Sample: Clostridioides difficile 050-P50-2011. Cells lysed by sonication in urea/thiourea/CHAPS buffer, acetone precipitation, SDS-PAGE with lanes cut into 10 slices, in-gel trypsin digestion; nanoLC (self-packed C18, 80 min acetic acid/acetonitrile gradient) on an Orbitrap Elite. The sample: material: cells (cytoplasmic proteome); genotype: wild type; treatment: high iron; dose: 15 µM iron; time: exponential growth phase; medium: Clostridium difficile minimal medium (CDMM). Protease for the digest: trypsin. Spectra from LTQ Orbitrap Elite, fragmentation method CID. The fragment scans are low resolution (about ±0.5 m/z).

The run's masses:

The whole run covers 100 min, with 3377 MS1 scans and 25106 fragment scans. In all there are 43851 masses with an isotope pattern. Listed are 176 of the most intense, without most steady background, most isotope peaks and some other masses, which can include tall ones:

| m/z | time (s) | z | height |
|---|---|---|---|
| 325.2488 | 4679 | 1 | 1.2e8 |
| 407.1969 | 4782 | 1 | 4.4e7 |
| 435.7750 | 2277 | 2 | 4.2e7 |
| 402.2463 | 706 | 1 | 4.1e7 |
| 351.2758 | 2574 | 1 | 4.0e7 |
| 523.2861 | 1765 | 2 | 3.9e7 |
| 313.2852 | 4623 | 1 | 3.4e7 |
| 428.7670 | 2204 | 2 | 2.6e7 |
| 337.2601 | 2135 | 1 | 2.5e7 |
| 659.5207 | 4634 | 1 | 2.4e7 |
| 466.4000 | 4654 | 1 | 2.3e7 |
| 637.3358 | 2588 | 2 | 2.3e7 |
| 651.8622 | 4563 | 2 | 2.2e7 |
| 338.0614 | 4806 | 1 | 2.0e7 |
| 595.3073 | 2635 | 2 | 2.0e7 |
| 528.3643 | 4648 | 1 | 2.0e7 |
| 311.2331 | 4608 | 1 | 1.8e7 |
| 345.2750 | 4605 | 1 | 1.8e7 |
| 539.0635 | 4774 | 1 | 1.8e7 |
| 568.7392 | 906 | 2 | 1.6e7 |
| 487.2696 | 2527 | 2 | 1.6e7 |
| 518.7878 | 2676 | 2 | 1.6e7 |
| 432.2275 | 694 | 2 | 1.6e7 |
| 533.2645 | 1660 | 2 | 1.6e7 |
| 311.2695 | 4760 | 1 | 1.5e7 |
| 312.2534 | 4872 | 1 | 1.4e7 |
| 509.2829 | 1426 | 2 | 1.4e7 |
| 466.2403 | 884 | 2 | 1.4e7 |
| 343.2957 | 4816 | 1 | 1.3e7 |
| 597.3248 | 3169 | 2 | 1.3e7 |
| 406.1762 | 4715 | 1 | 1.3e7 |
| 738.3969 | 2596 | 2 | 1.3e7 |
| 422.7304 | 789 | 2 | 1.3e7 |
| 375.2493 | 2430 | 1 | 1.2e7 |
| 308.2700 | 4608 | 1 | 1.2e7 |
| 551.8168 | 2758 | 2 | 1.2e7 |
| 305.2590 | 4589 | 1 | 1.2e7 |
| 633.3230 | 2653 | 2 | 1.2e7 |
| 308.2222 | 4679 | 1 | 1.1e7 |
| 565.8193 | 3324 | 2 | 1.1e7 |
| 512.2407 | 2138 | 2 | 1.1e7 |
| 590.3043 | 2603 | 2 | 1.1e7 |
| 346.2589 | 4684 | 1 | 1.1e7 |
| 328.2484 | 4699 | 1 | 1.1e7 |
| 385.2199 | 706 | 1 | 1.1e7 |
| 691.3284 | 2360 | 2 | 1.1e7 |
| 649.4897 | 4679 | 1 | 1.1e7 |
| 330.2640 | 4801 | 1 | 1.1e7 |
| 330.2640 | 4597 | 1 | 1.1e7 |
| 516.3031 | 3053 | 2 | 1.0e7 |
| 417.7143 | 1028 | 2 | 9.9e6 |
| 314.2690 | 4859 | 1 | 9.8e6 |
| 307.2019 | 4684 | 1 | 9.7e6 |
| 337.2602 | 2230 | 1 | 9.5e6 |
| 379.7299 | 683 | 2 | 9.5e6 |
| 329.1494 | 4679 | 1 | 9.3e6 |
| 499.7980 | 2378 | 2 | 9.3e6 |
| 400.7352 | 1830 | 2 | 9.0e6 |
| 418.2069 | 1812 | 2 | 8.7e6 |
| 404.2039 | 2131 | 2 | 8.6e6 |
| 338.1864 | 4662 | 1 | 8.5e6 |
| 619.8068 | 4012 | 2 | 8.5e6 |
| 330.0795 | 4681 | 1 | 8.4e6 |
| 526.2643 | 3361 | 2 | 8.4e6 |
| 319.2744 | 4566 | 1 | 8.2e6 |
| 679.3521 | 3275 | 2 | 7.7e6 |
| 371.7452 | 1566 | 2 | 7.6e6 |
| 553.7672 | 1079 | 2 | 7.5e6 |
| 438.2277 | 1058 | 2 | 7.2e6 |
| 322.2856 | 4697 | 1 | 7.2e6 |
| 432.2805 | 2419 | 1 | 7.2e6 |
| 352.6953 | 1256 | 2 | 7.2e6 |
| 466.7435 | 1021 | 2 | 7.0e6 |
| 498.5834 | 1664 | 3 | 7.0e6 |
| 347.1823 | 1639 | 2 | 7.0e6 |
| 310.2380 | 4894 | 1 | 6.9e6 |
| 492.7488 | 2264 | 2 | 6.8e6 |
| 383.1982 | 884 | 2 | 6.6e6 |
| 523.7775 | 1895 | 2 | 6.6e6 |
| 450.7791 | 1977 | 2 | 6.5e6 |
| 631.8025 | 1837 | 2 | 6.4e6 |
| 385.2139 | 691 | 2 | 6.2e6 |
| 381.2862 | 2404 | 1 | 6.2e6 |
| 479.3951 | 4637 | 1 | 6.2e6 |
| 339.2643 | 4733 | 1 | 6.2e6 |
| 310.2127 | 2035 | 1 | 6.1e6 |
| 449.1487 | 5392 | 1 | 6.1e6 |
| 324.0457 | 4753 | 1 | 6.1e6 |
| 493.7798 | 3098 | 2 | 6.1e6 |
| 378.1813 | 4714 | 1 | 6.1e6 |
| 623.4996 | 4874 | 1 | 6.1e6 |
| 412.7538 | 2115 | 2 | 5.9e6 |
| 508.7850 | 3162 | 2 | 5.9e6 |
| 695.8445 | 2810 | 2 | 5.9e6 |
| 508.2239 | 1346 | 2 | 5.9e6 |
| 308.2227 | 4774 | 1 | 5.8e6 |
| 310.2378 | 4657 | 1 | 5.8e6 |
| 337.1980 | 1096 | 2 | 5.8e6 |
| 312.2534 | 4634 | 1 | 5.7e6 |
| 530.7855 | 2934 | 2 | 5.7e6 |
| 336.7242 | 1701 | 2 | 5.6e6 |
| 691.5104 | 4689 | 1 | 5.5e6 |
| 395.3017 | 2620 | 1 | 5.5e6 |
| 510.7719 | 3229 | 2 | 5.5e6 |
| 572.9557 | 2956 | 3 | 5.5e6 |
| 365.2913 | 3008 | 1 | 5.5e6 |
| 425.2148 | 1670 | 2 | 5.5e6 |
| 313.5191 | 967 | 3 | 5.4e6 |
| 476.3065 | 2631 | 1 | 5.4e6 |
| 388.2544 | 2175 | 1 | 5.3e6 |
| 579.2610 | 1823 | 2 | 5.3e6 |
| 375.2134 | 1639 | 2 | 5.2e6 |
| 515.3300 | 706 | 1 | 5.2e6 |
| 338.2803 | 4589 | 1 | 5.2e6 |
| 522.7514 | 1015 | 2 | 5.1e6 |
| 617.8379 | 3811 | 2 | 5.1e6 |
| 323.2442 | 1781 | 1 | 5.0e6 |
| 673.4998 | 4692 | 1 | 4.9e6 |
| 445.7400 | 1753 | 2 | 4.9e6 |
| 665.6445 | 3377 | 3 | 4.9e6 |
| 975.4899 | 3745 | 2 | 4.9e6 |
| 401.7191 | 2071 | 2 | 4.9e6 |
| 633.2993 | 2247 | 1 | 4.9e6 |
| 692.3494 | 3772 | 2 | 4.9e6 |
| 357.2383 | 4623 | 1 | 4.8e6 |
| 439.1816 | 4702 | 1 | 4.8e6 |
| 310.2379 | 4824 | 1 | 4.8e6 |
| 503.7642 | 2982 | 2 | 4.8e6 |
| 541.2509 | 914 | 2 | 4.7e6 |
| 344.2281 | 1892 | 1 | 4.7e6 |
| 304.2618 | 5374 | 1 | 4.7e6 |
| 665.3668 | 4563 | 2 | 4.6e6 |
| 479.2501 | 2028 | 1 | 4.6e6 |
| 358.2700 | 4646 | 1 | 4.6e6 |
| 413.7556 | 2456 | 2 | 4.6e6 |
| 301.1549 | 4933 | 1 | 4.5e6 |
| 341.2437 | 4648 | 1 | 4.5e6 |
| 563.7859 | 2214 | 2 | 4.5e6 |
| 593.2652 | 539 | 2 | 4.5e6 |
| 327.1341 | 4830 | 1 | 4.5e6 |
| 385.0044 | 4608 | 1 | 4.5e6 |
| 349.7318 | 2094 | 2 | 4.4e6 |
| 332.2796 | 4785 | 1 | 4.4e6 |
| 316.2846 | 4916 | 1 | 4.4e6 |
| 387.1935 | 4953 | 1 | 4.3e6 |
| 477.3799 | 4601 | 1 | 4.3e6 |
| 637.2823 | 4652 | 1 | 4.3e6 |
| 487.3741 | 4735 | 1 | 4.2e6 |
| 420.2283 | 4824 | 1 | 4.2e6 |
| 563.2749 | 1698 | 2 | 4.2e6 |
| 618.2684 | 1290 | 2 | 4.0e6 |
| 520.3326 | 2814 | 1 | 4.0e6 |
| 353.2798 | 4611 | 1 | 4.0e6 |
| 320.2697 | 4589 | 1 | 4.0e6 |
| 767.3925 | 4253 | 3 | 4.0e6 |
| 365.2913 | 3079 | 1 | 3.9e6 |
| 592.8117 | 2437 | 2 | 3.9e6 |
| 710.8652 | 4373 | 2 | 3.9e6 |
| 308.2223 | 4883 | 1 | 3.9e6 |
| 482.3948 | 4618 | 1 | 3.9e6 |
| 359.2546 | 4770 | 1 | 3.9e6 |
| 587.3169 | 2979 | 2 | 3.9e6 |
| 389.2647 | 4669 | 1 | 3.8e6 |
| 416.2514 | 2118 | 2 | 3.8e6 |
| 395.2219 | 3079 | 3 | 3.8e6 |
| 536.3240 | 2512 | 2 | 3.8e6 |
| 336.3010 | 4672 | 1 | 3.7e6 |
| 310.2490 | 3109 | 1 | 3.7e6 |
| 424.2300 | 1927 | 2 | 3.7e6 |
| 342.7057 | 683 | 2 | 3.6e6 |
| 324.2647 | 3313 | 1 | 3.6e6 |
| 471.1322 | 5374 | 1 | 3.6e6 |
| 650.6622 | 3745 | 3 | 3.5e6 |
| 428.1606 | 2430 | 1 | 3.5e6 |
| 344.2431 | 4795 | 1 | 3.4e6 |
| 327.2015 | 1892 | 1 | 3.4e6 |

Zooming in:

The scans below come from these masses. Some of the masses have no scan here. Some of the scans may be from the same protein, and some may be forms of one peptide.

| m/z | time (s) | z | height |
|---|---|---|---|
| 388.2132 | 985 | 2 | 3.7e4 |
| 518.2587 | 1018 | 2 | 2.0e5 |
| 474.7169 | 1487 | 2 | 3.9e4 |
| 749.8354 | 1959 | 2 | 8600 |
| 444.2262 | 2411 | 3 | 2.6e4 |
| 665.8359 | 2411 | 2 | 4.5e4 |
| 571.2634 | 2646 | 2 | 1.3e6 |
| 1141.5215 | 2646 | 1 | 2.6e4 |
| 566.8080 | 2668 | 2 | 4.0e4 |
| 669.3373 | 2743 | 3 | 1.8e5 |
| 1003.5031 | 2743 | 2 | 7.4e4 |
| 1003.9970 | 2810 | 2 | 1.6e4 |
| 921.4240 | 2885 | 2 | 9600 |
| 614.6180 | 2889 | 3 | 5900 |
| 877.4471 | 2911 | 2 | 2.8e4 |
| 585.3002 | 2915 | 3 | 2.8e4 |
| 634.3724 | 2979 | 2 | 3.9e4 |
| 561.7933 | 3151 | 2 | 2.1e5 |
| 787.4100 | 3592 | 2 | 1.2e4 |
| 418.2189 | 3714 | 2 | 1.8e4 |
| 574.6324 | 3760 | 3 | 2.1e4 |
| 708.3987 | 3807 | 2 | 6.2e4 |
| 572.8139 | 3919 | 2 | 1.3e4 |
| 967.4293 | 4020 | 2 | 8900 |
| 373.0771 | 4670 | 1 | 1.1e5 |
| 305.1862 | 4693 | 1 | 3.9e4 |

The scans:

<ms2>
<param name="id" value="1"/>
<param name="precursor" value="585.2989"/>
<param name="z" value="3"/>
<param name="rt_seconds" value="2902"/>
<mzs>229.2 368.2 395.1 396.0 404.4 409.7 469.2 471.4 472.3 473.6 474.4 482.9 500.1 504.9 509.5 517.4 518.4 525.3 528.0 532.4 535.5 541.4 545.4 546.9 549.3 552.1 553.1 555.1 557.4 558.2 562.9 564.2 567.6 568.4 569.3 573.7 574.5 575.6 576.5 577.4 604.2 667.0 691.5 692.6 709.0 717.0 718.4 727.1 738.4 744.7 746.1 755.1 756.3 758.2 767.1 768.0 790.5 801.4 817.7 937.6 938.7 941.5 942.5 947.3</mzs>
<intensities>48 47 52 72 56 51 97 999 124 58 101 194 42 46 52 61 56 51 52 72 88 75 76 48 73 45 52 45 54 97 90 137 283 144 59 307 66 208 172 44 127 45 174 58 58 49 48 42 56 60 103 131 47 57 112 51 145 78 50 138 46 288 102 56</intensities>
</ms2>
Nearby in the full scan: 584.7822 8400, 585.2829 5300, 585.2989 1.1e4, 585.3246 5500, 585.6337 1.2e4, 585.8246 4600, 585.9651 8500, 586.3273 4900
Interpreted peaks:
396.0: y8++
404.4: y4
469.2: y9++
482.9: b9++
504.9: y10++
517.4: y5
557.4: b5-H2O
558.2: b5-NH3
604.2: y6
691.5: y7
692.6: y7 M+1
767.1: b15-H2O++
790.5: y8
937.6: y9
938.7: y9 M+1
Suggested sequence: TM[Oxidation]INVNGAM[Oxidation]VSSITVGK
Conf.: 0.99
Protein: L-cystine uptake protein TcyP (BN1095_620125, A0A069B0L2)

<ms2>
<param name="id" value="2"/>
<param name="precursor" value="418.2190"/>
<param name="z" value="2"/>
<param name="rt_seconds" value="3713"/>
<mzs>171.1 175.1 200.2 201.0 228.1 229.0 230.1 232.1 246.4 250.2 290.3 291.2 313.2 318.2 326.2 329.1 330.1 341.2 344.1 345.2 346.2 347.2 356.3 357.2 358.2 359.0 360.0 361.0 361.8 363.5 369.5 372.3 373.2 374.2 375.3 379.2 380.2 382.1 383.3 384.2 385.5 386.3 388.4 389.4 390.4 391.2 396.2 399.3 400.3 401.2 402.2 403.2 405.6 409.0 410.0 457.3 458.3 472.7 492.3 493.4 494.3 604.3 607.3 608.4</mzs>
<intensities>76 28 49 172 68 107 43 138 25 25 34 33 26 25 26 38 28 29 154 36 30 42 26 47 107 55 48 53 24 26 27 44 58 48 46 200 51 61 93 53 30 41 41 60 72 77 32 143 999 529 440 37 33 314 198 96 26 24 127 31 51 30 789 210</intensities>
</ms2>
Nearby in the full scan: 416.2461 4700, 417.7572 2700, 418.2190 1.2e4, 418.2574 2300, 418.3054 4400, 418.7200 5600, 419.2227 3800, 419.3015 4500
Interpreted peaks:
175.1: y1
201.0: a2
229.0: b2
232.1: y2
326.2: b3-H2O
344.1: b3
379.2: y3
380.2: y3 M+1
409.0: parent-H2O++
457.3: b4
458.3: b4 M+1
492.3: y4
493.4: y4 M+1
604.3: b5
607.3: y5
608.4: y5 M+1
Suggested sequence: DLDLFGR
Conf.: 0.99
Protein: Mannonate oxidoreductase (KRQ00_002711, A0A9P3YRZ2)

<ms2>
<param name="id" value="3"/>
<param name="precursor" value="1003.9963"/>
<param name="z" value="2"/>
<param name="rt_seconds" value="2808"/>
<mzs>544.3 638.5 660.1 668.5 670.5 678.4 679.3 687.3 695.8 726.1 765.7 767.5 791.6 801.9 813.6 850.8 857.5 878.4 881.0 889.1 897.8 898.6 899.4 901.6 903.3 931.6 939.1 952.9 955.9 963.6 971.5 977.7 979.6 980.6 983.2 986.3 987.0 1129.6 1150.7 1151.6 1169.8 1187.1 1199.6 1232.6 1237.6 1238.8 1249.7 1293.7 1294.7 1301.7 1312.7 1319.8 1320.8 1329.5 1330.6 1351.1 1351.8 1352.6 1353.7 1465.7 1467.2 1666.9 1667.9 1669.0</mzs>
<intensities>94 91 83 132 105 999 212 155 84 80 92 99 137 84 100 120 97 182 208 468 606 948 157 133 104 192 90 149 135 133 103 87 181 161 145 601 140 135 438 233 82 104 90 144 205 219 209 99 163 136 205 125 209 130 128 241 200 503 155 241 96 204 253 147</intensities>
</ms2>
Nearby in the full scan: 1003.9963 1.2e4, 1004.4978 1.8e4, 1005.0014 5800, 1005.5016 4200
Interpreted peaks:
638.5: b6-NH3
678.4: y6
679.3: y6 M+1
791.6: y7
857.5: b8
878.4: y8
889.1: y17-H2O++
897.8: y17++
979.6: y9
1129.6: b11
1150.7: y11
1151.6: y11 M+1
1199.6: b12-NH3
1237.6: y12
1312.7: b13-NH3
1329.5: b13
1330.6: b13 M+1
1352.6: y13
1353.7: y13 M+1
1465.7: y14
1666.9: y16
1667.9: y16 M+1
Suggested sequence: LVQNSIN[Deamidated]SGNTSISLDESK
Conf.: 0.80
Alternative assignments: LVQN[Deamidated]SINSGNTSISLDESK (prob. 0.10)
Protein: L,D-transpeptidase/peptidoglycan binding protein (KRM00_000381, A0A9Q7WSN9)

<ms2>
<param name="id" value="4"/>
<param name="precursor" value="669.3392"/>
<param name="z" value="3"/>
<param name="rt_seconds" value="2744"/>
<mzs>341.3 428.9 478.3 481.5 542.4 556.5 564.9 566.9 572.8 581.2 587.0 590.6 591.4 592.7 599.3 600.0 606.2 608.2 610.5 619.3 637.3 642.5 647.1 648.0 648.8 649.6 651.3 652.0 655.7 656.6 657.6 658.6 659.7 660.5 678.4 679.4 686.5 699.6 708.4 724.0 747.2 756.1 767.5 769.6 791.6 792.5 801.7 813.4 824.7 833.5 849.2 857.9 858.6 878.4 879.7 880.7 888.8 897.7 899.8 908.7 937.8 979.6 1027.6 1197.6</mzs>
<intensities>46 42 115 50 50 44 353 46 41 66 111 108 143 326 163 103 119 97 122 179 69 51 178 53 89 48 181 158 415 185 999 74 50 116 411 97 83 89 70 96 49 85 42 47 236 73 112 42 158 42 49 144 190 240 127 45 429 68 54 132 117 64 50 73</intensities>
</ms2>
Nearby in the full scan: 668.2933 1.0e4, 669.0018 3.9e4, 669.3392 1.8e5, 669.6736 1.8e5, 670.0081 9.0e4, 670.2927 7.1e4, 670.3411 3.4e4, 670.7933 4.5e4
Interpreted peaks:
341.3: b3
478.3: y4
542.4: b5
564.9: b11++
566.9: y11-H2O++
591.4: y5
599.3: b12-H2O++
608.2: b12++
610.5: y12-H2O++
619.3: y12++
655.7: b6
656.6: b6 M+1
678.4: y6
679.4: y6 M+1
699.6: b14-H2O++
708.4: b14++
724.0: y14-H2O++
756.1: b15-H2O++
769.6: b7
791.6: y7
792.5: y7 M+1
813.4: b16-H2O++
824.7: y16-H2O++
833.5: y16++
878.4: y8
897.7: y17++
979.6: y9
1027.6: b10
1197.6: b12-H2O
Suggested sequence: LVQNSINSGNTSISLDESK
Conf.: 0.99
Protein: L,D-transpeptidase/peptidoglycan binding protein (KRM00_000381, A0A9Q7WSN9)

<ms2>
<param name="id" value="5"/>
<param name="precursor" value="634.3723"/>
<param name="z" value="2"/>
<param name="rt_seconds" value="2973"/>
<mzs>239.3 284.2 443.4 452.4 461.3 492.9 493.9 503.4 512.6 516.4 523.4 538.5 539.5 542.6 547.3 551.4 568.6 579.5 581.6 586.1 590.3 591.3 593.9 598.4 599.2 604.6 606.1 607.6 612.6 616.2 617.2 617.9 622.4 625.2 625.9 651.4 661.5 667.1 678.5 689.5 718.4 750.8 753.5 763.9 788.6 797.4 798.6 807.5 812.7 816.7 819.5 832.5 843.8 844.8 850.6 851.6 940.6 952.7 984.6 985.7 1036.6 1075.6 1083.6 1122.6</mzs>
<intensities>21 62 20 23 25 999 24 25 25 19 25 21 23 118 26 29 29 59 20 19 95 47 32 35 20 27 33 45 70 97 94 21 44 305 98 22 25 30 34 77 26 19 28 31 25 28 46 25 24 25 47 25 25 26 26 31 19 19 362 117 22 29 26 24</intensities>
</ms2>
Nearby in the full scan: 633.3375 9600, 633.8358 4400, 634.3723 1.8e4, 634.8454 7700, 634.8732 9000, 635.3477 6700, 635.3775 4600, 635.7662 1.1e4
Interpreted peaks:
284.2: b3
452.4: a5
461.3: y4
492.9: y9++
542.6: y10++
579.5: b6
590.3: y5
591.3: y5 M+1
625.2: parent-H2O++
678.5: b7
689.5: y6
788.6: y7
807.5: b8
984.6: y9
985.7: y9 M+1
1036.6: b10
1075.6: b11-H2O
1083.6: y10
Suggested sequence: ALVPVVVEQTGR
Conf.: 0.99
Protein: ATP-dependent Clp protease proteolytic subunit (clpP1, Q180F0)

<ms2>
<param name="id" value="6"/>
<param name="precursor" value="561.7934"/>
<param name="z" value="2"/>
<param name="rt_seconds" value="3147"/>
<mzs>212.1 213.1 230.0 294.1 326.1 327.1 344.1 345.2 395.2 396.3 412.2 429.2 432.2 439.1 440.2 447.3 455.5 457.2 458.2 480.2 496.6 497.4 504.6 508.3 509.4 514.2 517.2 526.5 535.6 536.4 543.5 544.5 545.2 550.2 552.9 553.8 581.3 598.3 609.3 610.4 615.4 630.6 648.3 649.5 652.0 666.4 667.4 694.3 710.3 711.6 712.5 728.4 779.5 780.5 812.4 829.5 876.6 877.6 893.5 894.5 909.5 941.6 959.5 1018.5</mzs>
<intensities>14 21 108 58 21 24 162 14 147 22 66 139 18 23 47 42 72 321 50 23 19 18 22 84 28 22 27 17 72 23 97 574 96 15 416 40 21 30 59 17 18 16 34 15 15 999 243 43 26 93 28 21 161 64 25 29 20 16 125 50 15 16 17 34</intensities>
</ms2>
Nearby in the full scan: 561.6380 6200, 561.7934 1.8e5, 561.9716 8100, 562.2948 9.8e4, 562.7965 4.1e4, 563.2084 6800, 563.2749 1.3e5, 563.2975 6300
Interpreted peaks:
212.1: b2-H2O
213.1: b2-NH3
230.0: b2
294.1: y2
326.1: b3-H2O
327.1: b3-NH3
344.1: b3
395.2: y3
396.3: y3 M+1
429.2: a4
439.1: b4-H2O
440.2: b4-NH3
447.3: y8++
457.2: b4
458.2: b4 M+1
508.3: y4
509.4: y4 M+1
514.2: b5
552.9: parent-H2O++
598.3: b6-NH3
609.3: y5
610.4: y5 M+1
648.3: y6-H2O
649.5: y6-H2O M+1
666.4: y6
667.4: y6 M+1
710.3: b7-H2O
728.4: b7
779.5: y7
780.5: y7 M+1
812.4: b8-NH3
829.5: b8
893.5: y8
894.5: y8 M+1
Suggested sequence: DNNLGTLTFK
Conf.: 0.99
Protein: L-cystine uptake protein TcyP (BN1095_620125, A0A069B0L2)

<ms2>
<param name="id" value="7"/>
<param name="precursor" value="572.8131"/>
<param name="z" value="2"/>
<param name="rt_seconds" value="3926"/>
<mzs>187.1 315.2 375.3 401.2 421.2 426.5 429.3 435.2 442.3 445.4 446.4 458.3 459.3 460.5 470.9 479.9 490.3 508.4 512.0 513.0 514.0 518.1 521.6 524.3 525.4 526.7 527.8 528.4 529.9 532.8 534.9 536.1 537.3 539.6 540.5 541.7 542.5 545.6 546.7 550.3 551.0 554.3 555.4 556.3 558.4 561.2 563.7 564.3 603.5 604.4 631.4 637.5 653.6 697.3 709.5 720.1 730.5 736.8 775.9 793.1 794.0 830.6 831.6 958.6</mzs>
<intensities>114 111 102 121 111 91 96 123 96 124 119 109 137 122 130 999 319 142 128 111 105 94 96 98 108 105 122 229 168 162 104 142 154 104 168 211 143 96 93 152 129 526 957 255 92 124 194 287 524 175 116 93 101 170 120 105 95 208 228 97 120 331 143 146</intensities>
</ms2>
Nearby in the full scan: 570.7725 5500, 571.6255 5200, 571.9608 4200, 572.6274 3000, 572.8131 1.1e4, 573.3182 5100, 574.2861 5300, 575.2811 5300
Interpreted peaks:
187.1: b2
315.2: b3
375.3: y3
401.2: a4
429.3: b4
479.9: y8++
490.3: y4
525.4: b5-NH3
542.5: b5
603.5: y5
604.4: y5 M+1
637.5: b6-H2O
830.6: y7
831.6: y7 M+1
958.6: y8
Suggested sequence: SVQNILDDLK
Conf.: 0.99
Protein: Beta-lactamase (BN1096_180078, A0A068ZXW8)

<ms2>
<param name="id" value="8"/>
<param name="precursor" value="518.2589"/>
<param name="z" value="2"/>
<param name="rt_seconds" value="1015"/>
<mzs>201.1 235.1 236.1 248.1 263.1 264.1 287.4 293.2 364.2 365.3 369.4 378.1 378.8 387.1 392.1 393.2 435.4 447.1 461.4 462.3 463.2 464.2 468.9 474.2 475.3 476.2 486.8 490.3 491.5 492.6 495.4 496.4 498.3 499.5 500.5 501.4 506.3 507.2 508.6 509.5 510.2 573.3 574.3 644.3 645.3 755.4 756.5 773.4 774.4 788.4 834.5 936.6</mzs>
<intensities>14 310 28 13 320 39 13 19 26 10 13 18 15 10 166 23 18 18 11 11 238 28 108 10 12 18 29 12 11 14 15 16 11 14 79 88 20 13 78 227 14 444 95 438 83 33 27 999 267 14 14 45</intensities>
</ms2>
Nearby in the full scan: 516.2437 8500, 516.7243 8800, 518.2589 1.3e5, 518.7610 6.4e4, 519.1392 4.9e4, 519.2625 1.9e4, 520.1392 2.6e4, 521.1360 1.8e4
Interpreted peaks:
235.1: a2
263.1: b2
364.2: a3
392.1: b3
393.2: b3 M+1
463.2: b4
464.2: b4 M+1
468.9: y8++
509.5: parent-H2O++
573.3: y5
574.3: y5 M+1
644.3: y6
645.3: y6 M+1
755.4: y7-H2O
773.4: y7
774.4: y7 M+1
936.6: y8
Suggested sequence: VYEAPNNTK
Conf.: 0.99
Protein: L,D-transpeptidase/peptidoglycan binding protein (KRM00_000381, A0A9Q7WSN9)

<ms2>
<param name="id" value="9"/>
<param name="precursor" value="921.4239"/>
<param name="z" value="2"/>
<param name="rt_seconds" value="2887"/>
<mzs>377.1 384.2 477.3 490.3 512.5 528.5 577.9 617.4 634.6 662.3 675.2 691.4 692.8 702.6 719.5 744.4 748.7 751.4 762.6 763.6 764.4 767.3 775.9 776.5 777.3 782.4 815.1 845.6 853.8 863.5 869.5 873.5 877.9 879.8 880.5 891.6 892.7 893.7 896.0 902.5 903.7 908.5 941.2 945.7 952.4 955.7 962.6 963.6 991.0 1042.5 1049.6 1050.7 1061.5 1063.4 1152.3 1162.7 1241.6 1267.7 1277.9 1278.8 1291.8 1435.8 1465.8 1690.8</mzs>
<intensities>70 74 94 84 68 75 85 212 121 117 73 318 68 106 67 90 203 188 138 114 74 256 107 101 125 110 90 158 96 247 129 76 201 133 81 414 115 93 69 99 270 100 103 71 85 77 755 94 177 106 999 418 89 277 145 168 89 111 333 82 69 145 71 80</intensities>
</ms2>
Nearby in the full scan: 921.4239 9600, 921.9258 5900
Interpreted peaks:
477.3: b4-NH3
490.3: y4
662.3: b6-H2O
675.2: y13++
691.4: y6
762.6: y7
776.5: b7-NH3
863.5: b8-NH3
873.5: y8-H2O
880.5: b8
891.6: y8
892.7: y8 M+1
945.7: y9-NH3
962.6: y9
963.6: y9 M+1
1049.6: y10
1050.7: y10 M+1
1162.7: y11
1277.9: y12
1278.8: y12 M+1
1435.8: y14
1465.8: b14
Suggested sequence: YENSADLSAEANSITEK
Conf.: 0.99
Protein: Cell wall binding protein cwp2 (cwp2, Q183M5)

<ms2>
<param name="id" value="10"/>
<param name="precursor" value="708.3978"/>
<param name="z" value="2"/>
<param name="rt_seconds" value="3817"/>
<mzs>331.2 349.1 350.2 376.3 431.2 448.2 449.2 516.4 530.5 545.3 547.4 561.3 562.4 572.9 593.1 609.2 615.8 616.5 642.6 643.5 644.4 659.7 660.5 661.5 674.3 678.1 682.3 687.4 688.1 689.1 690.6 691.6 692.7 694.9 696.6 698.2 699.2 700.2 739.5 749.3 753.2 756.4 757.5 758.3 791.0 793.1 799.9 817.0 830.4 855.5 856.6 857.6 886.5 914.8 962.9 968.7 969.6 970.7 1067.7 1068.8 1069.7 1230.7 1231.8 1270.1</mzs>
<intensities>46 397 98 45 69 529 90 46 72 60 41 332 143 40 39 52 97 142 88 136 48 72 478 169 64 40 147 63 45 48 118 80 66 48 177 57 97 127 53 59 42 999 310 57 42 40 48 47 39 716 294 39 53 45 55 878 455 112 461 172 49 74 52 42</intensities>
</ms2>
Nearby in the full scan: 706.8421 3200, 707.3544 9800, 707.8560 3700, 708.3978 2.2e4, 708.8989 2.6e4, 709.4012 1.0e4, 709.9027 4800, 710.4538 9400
Interpreted peaks:
331.2: b3-H2O
349.1: b3
350.2: b3 M+1
448.2: b4
449.2: b4 M+1
530.5: y5
561.3: b5
562.4: b5 M+1
615.8: y11++
642.6: y12-H2O++
660.5: b6
661.5: b6 M+1
699.2: parent-H2O++
700.2: parent-NH3++
756.4: y7
855.5: y8
856.6: y8 M+1
886.5: b8
968.7: y9
969.6: y9 M+1
1067.7: y10
1068.8: y10 M+1
1230.7: y11
1231.8: y11 M+1
Suggested sequence: NAYVIVPEVLGNK
Conf.: 0.99
Protein: L,D-transpeptidase/peptidoglycan binding protein (KRM00_000381, A0A9Q7WSN9)

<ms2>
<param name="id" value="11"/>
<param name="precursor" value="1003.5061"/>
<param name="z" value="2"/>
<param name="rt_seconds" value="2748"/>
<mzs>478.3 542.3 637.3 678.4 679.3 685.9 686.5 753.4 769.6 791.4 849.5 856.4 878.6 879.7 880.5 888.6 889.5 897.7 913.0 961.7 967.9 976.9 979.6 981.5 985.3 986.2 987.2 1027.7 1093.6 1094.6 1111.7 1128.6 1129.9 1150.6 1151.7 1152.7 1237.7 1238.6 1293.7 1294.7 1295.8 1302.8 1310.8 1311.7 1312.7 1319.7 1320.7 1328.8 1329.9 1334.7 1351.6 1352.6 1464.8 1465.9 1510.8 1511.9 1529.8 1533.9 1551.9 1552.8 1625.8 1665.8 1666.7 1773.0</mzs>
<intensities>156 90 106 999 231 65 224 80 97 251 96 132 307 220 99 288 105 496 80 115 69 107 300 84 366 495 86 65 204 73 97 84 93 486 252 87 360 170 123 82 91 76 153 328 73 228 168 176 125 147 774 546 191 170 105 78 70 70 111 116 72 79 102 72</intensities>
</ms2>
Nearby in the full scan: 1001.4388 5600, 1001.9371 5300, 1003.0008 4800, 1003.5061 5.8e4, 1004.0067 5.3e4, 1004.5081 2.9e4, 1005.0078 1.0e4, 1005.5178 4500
The same neutral mass as scan 4, at another charge and at about the same time. The peaks in common include scan 4's b7, b10, y4, y6, y7, y8, y9 and y17++.
Interpreted peaks:
478.3: y4
542.3: b5
637.3: b6-H2O
678.4: y6
679.3: y6 M+1
769.6: b7
791.4: y7
856.4: b8
878.6: y8
879.7: y8 M+1
888.6: y17-H2O++
897.7: y17++
979.6: y9
1027.7: b10
1093.6: y10
1094.6: y10 M+1
1111.7: b11-NH3
1128.6: b11
1150.6: y11
1151.7: y11 M+1
1237.7: y12
1238.6: y12 M+1
1310.8: b13-H2O
1311.7: b13-NH3
1312.7: b13-NH3 M+1
1328.8: b13
1329.9: b13 M+1
1334.7: y13-NH3
1351.6: y13
1352.6: y13 M+1
1464.8: y14
1465.9: y14 M+1
1510.8: b15-H2O
1533.9: y15-H2O
1551.9: y15
1552.8: y15 M+1
1625.8: b16-H2O
1665.8: y16
1773.0: b17
Suggested sequence: LVQNSINSGNTSISLDESK
Conf.: 0.99
Protein: L,D-transpeptidase/peptidoglycan binding protein (KRM00_000381, A0A9Q7WSN9)

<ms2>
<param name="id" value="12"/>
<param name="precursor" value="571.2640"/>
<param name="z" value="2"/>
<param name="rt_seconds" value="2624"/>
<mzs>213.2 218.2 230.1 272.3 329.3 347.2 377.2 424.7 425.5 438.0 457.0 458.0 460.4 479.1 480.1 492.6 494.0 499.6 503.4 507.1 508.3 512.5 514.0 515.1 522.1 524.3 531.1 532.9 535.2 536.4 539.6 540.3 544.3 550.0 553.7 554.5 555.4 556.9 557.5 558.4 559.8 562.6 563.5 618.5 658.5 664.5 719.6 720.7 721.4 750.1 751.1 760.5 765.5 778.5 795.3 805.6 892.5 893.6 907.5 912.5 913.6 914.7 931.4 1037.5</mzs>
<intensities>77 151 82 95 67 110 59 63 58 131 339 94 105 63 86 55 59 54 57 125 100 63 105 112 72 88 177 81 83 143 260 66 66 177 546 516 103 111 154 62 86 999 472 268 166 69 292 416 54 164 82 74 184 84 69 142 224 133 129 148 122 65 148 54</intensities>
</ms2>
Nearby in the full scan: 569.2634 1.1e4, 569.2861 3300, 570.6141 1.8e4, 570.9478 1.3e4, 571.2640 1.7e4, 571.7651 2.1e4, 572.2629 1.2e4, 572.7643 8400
Interpreted peaks:
213.2: b2-NH3
218.2: y2
230.1: b2
329.3: y3-H2O
347.2: y3
377.2: b3
457.0: y8++
460.4: y4
507.1: b4-NH3
514.0: y9++
524.3: b4
562.6: parent-H2O++
618.5: y6
765.5: y7
778.5: b7-NH3
795.3: b7
907.5: b8-NH3
912.5: y8
Suggested sequence: DNFM[Oxidation]SALEAK
Conf.: 0.99
Protein: ATP-dependent Clp protease proteolytic subunit (clpP1, Q180F0)

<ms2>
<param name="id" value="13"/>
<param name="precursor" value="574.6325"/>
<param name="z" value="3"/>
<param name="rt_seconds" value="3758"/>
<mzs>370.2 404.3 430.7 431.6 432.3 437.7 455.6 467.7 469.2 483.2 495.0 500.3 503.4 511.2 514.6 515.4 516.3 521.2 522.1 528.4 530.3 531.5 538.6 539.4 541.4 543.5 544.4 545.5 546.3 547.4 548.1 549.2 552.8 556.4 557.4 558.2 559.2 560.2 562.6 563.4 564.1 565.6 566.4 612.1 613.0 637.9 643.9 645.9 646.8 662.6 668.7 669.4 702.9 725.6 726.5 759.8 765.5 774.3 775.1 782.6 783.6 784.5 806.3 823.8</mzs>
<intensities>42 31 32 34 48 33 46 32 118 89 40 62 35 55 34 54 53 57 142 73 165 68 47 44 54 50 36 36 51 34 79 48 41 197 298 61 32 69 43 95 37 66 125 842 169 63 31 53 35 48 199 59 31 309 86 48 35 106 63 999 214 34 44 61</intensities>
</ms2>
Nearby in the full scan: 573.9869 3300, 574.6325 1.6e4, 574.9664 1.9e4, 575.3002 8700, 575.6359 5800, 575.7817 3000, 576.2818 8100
Interpreted peaks:
404.3: y3
483.2: b5-NH3
500.3: b5
522.1: y13+++ or y9-NH3++
530.3: y9++
612.1: y10++
668.7: y11++
725.6: y12++
782.6: y13++
Suggested sequence: SANNIYAQIIDDTKR
Conf.: 0.99
Protein: Large ribosomal subunit protein uL18 (rplR, Q18CH4)

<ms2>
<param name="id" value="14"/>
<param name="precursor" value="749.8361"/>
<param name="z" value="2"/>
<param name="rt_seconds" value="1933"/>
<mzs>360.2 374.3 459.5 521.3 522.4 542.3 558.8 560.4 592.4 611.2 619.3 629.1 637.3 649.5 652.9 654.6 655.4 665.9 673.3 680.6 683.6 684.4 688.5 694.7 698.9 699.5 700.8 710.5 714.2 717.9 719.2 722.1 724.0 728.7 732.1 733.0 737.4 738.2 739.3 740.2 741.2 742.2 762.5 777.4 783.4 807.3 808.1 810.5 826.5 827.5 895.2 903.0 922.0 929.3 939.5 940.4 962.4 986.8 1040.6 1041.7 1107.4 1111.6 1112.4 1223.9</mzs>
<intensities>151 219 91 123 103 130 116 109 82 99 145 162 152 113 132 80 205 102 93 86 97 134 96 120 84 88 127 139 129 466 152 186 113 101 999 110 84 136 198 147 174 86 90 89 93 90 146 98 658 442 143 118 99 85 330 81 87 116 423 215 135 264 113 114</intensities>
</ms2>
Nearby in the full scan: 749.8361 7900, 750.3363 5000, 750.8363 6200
Interpreted peaks: -
Suggested sequence: no reliable match

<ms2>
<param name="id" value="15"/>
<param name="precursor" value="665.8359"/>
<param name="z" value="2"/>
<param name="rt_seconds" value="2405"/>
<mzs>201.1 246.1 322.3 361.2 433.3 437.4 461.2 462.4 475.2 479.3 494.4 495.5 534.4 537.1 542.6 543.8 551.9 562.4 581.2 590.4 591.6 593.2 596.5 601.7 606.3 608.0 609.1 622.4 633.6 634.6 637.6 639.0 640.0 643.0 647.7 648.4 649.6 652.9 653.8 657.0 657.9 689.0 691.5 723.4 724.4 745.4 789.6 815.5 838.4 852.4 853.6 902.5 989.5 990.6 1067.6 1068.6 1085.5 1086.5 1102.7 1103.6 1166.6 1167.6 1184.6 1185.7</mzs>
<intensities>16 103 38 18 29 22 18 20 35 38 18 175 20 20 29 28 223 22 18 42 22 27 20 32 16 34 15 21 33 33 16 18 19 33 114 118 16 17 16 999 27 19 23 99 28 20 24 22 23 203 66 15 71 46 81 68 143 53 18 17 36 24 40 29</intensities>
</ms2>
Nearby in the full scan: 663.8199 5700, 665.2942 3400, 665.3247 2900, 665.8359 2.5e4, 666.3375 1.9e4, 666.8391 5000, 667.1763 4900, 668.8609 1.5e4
Interpreted peaks:
201.1: a2
246.1: y2
361.2: y3
461.2: b4-H2O
475.2: y4
479.3: b4
495.5: y8++
551.9: y9++
590.4: b5-H2O
622.4: y5
657.0: parent-H2O++
691.5: b6-H2O
723.4: y6
724.4: y6 M+1
838.4: b7-H2O
852.4: y7
853.6: y7 M+1
989.5: y8
990.6: y8 M+1
1067.6: b9-H2O
1085.5: b9
1086.5: b9 M+1
1166.6: b10-H2O
Suggested sequence: EVLHETFNDVK
Conf.: 0.99
Protein: Gas vesicle protein (BN1095_10007, A0A031WGB5)

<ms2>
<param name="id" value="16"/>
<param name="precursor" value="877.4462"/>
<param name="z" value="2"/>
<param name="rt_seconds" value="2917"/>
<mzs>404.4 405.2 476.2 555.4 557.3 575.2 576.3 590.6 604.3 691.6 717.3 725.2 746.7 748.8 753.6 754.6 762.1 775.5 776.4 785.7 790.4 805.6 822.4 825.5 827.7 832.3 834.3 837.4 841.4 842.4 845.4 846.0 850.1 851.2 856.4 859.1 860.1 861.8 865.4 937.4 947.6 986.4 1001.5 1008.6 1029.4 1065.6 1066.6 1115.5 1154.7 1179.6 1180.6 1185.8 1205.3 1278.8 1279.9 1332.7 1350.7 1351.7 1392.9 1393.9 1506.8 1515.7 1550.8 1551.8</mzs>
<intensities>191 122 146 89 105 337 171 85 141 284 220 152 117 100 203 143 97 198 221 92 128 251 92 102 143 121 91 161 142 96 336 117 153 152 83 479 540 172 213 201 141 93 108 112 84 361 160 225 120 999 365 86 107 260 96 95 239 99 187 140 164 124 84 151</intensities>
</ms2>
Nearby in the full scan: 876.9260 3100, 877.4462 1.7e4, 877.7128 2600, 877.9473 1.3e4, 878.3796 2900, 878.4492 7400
Same neutral mass as scan 1, in a different charge state and at about the same time. Shared peaks include that scan's y4, y6, y7, y8 and y9.
Interpreted peaks:
404.4: y4
476.2: b4
557.3: b5-H2O
575.2: b5
576.3: b5 M+1
590.6: y12++
604.3: y6
691.6: y7
753.6: y15++
790.4: y8
937.4: y9
1008.6: y10
1065.6: y11
1066.6: y11 M+1
1179.6: y12
1180.6: y12 M+1
1278.8: y13
1279.9: y13 M+1
1332.7: b13-H2O
1350.7: b13
1351.7: b13 M+1
1392.9: y14
1393.9: y14 M+1
1550.8: b15
Suggested sequence: TM[Oxidation]INVNGAM[Oxidation]VSSITVGK
Conf.: 0.99
Protein: L-cystine uptake protein TcyP (BN1095_620125, A0A069B0L2)

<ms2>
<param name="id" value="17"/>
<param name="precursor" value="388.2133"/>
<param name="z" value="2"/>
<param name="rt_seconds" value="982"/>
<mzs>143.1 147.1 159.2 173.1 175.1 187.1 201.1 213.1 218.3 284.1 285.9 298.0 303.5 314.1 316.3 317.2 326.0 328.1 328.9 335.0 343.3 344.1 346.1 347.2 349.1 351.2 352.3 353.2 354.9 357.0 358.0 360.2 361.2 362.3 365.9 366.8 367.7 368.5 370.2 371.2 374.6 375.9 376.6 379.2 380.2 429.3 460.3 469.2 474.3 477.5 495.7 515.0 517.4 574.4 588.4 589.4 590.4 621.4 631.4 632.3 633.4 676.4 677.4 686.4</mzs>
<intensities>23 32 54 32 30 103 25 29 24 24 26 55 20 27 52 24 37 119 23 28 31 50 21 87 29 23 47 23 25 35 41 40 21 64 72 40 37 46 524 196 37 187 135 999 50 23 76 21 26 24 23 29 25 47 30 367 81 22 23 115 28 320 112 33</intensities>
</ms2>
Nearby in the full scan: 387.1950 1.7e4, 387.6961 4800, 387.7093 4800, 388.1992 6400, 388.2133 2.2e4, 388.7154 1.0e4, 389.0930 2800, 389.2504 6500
Interpreted peaks:
147.1: y1
159.2: a2
187.1: b2
316.3: b3
347.2: y3
379.2: parent-H2O++
429.3: b4
460.3: y4
589.4: y5
590.4: y5 M+1
676.4: y6
677.4: y6 M+1
Suggested sequence: VSELAEK
Conf.: 0.90
Protein: SEC-C domain-containing protein (KRQ00_002227, A0A9P4DA06)

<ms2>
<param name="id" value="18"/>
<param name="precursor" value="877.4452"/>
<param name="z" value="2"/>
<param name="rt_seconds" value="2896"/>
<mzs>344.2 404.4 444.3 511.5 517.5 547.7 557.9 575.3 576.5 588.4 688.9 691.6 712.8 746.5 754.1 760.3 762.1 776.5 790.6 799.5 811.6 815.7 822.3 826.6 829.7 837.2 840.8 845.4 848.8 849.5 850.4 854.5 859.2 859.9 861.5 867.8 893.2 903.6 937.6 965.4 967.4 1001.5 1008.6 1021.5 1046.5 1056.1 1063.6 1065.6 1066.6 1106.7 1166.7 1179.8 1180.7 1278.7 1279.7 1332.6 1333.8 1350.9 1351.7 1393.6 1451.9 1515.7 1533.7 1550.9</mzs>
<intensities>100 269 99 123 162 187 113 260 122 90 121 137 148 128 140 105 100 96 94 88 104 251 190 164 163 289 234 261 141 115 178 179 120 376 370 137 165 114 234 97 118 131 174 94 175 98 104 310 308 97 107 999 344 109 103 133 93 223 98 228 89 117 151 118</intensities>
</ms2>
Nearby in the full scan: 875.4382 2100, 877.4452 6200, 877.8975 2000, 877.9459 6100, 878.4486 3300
Same neutral mass as scan 1, in a different charge state and at about the same time. Shared peaks include scan 1's y4, y5, y7, y8 and y9.
Interpreted peaks:
344.2: b3-H2O
404.4: y4
517.5: y5
575.3: b5
576.5: b5 M+1
691.6: y7
746.5: b7
790.6: y8
799.5: b8-H2O
937.6: y9
1008.6: y10
1046.5: b10-NH3
1063.6: b10
1065.6: y11
1179.8: y12
1180.7: y12 M+1
1278.7: y13
1279.7: y13 M+1
1350.9: b13
1351.7: b13 M+1
1451.9: b14
1533.7: b15-NH3
1550.9: b15
Suggested sequence: TM[Oxidation]INVNGAM[Oxidation]VSSITVGK
Conf.: 0.99
Protein: L-cystine uptake protein TcyP (BN1095_620125, A0A069B0L2)

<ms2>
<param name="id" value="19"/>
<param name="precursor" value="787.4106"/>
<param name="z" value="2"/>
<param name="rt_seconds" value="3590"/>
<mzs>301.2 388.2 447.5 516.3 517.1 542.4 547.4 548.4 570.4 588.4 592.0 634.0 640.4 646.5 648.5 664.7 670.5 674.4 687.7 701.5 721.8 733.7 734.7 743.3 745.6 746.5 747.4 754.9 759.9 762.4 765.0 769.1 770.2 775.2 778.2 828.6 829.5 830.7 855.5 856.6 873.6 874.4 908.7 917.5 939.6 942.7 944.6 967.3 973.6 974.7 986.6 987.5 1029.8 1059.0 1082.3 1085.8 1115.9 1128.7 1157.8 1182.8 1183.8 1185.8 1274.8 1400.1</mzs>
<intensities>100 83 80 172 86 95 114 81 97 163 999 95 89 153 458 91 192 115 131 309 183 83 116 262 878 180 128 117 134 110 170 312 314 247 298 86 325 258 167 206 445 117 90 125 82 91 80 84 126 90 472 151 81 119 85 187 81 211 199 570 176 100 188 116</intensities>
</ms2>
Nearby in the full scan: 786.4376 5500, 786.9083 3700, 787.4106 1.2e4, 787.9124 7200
Interpreted peaks:
570.4: b5-H2O
588.4: b5
592.0: y11++
648.5: y6
701.5: b6
745.6: y7
746.5: y7 M+1
829.5: b7
873.6: y8
908.7: b8-H2O
986.6: y9
987.5: y9 M+1
1085.8: y10
1182.8: y11
1183.8: y11 M+1
Suggested sequence: YDLPVIQPVDETGK
Conf.: 0.90
Protein: Isoleucine--tRNA ligase (ileS, Q182V2)

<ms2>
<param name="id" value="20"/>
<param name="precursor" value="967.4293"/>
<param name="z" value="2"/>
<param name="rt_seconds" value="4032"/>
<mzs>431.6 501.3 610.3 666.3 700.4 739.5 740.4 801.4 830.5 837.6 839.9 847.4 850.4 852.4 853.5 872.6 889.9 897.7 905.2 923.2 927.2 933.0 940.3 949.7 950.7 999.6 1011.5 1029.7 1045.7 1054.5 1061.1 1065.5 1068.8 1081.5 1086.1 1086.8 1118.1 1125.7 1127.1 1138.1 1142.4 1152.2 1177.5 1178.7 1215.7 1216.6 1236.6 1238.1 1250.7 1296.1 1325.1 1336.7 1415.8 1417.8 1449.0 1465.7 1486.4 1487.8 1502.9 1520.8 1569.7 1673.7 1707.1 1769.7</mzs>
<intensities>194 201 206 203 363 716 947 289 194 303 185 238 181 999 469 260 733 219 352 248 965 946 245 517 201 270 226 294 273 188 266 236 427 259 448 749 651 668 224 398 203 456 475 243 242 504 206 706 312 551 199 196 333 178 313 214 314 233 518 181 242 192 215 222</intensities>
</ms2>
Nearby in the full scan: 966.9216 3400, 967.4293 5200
Interpreted peaks:
501.3: b5-NH3
610.3: y5
700.4: b7-H2O
739.5: y6
830.5: b8-NH3
847.4: b8
852.4: y7
853.5: y7 M+1
999.6: y8
1081.5: b10
1086.8: y9
1215.7: y10
1415.8: y12
1502.9: y13
1769.7: b16-NH3
Suggested sequence: NNSDSSIESFIEYGENK via the M+1 peak
Conf.: 0.99
Protein: Mannonate oxidoreductase (KRQ00_002711, A0A9P3YRZ2)

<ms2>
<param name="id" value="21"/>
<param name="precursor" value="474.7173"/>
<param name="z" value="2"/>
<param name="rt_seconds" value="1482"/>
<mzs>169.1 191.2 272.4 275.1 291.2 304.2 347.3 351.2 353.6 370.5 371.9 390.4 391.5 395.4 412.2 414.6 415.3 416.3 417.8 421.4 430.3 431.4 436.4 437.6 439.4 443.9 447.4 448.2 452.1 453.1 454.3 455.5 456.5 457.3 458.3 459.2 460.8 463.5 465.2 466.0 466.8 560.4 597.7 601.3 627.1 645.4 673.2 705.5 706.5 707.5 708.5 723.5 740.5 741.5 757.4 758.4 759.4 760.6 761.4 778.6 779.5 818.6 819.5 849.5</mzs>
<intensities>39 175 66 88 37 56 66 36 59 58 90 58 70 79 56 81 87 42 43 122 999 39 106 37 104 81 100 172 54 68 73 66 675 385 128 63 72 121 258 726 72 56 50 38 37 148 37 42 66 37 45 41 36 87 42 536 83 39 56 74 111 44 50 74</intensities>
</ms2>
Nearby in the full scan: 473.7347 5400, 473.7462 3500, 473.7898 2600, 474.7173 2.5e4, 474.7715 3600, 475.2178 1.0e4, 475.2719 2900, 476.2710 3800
Interpreted peaks:
191.2: y2
304.2: y3
466.0: parent-H2O++
645.4: b6
706.5: y7
707.5: y7 M+1
740.5: b7-H2O
741.5: b7-NH3
758.4: b7
759.4: b7 M+1
Suggested sequence: QNEDGTITA
Conf.: 0.40
Alternative assignments: another sequence or form (prob. 0.60)
Protein: 2-keto-3-deoxygluconate permease (kdgT, A0A031WDZ1), if the peptide is right

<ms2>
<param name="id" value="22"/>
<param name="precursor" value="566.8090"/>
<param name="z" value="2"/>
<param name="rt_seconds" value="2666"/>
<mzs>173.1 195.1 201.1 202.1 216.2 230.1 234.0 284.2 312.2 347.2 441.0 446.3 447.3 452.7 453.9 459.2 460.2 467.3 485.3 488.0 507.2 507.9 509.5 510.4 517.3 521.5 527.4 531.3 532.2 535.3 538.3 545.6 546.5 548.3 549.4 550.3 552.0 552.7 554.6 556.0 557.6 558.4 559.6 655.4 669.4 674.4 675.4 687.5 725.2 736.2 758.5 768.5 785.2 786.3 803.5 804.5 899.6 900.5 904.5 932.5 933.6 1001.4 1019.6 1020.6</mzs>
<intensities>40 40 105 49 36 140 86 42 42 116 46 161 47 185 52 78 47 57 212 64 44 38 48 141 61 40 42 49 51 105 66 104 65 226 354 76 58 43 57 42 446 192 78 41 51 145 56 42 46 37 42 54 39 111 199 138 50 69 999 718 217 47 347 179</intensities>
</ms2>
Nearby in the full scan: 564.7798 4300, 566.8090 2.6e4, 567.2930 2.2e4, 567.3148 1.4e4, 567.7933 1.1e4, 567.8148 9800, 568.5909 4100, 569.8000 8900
Interpreted peaks:
173.1: a2
201.1: b2
216.2: y2-H2O
234.0: y2
312.2: b3-H2O
347.2: y3
446.3: y4
447.3: y4 M+1
459.2: b4
510.4: y9++
557.6: parent-H2O++
669.4: b6-H2O
674.4: y6
675.4: y6 M+1
687.5: b6
786.3: b7
803.5: y7
899.6: b8
932.5: y8
933.6: y8 M+1
1019.6: y9
1020.6: y9 M+1
Suggested sequence: ISEEDIVISK
Conf.: 0.99
Protein: Gas vesicle protein (BN1095_10007, A0A031WGB5)

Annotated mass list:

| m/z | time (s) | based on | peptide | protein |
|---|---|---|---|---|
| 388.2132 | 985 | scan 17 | VSELAEK | SEC-C domain-containing protein (A0A9P4DA06) |
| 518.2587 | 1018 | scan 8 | VYEAPNNTK | L,D-transpeptidase/peptidoglycan binding protein (A0A9Q7WSN9) |
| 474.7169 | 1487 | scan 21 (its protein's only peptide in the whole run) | QNEDGTITA (only a guess) | kdgT, if the peptide is right (rests on one peptide) |
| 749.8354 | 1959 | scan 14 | unknown | - |
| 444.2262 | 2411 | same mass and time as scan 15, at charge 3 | EVLHETFNDVK | Gas vesicle protein (A0A031WGB5) |
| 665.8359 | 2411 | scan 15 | EVLHETFNDVK | Gas vesicle protein (A0A031WGB5) |
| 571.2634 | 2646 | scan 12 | DNFM[Oxidation]SALEAK | clpP1 |
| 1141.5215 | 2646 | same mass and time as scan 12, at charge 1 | DNFM[Oxidation]SALEAK | clpP1 |
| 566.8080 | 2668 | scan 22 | ISEEDIVISK | Gas vesicle protein (A0A031WGB5) |
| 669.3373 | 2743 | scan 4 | LVQNSINSGNTSISLDESK | L,D-transpeptidase/peptidoglycan binding protein (A0A9Q7WSN9) |
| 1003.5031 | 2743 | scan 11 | LVQNSINSGNTSISLDESK | L,D-transpeptidase/peptidoglycan binding protein (A0A9Q7WSN9) |
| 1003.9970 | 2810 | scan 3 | LVQNSIN[Deamidated]SGNTSISLDESK (site uncertain) | L,D-transpeptidase/peptidoglycan binding protein (A0A9Q7WSN9) |
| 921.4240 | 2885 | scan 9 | YENSADLSAEANSITEK | cwp2 |
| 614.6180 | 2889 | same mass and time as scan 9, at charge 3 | YENSADLSAEANSITEK | cwp2 |
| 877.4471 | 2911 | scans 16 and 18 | TM[Oxidation]INVNGAM[Oxidation]VSSITVGK | L-cystine uptake protein TcyP (A0A069B0L2) |
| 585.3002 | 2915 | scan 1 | TM[Oxidation]INVNGAM[Oxidation]VSSITVGK | L-cystine uptake protein TcyP (A0A069B0L2) |
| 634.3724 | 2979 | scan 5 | ALVPVVVEQTGR | clpP1 |
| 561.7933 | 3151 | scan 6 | DNNLGTLTFK | L-cystine uptake protein TcyP (A0A069B0L2) |
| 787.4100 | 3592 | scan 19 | YDLPVIQPVDETGK | ileS |
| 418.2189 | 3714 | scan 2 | DLDLFGR | Mannonate oxidoreductase (A0A9P3YRZ2) |
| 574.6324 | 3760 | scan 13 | SANNIYAQIIDDTKR | rplR |
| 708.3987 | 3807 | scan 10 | NAYVIVPEVLGNK | L,D-transpeptidase/peptidoglycan binding protein (A0A9Q7WSN9) |
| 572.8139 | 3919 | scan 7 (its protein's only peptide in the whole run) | SVQNILDDLK | Beta-lactamase (A0A068ZXW8) (rests on one peptide) |
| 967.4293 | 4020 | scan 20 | NNSDSSIESFIEYGENK via the M+1 peak | Mannonate oxidoreductase (A0A9P3YRZ2) |
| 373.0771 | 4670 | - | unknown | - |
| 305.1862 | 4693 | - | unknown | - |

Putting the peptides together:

- Scans 1, 6, 16 and 18: 2 peptides of L-cystine uptake protein TcyP (BN1095_620125, A0A069B0L2). These scans cover residues 114-123 and 430-446 of its 470 residues.
- Scans 2 and 20: 2 peptides of Mannonate oxidoreductase (KRQ00_002711, A0A9P3YRZ2). These scans cover residues 119-125 and 191-207 of its 598 residues.
- Scans 3, 4, 8, 10 and 11: 3 peptides of L,D-transpeptidase/peptidoglycan binding protein (KRM00_000381, A0A9Q7WSN9). These scans cover residues 166-178 and 187-214 of its 469 residues.
- Scans 5 and 12: 2 peptides of ATP-dependent Clp protease proteolytic subunit (clpP1, Q180F0). These scans cover residues 2-13 and 172-181 of its 194 residues.
- Scans 15 and 22: 2 peptides of Gas vesicle protein (BN1095_10007, A0A031WGB5). These scans cover residues 52-62 and 80-89 of its 98 residues.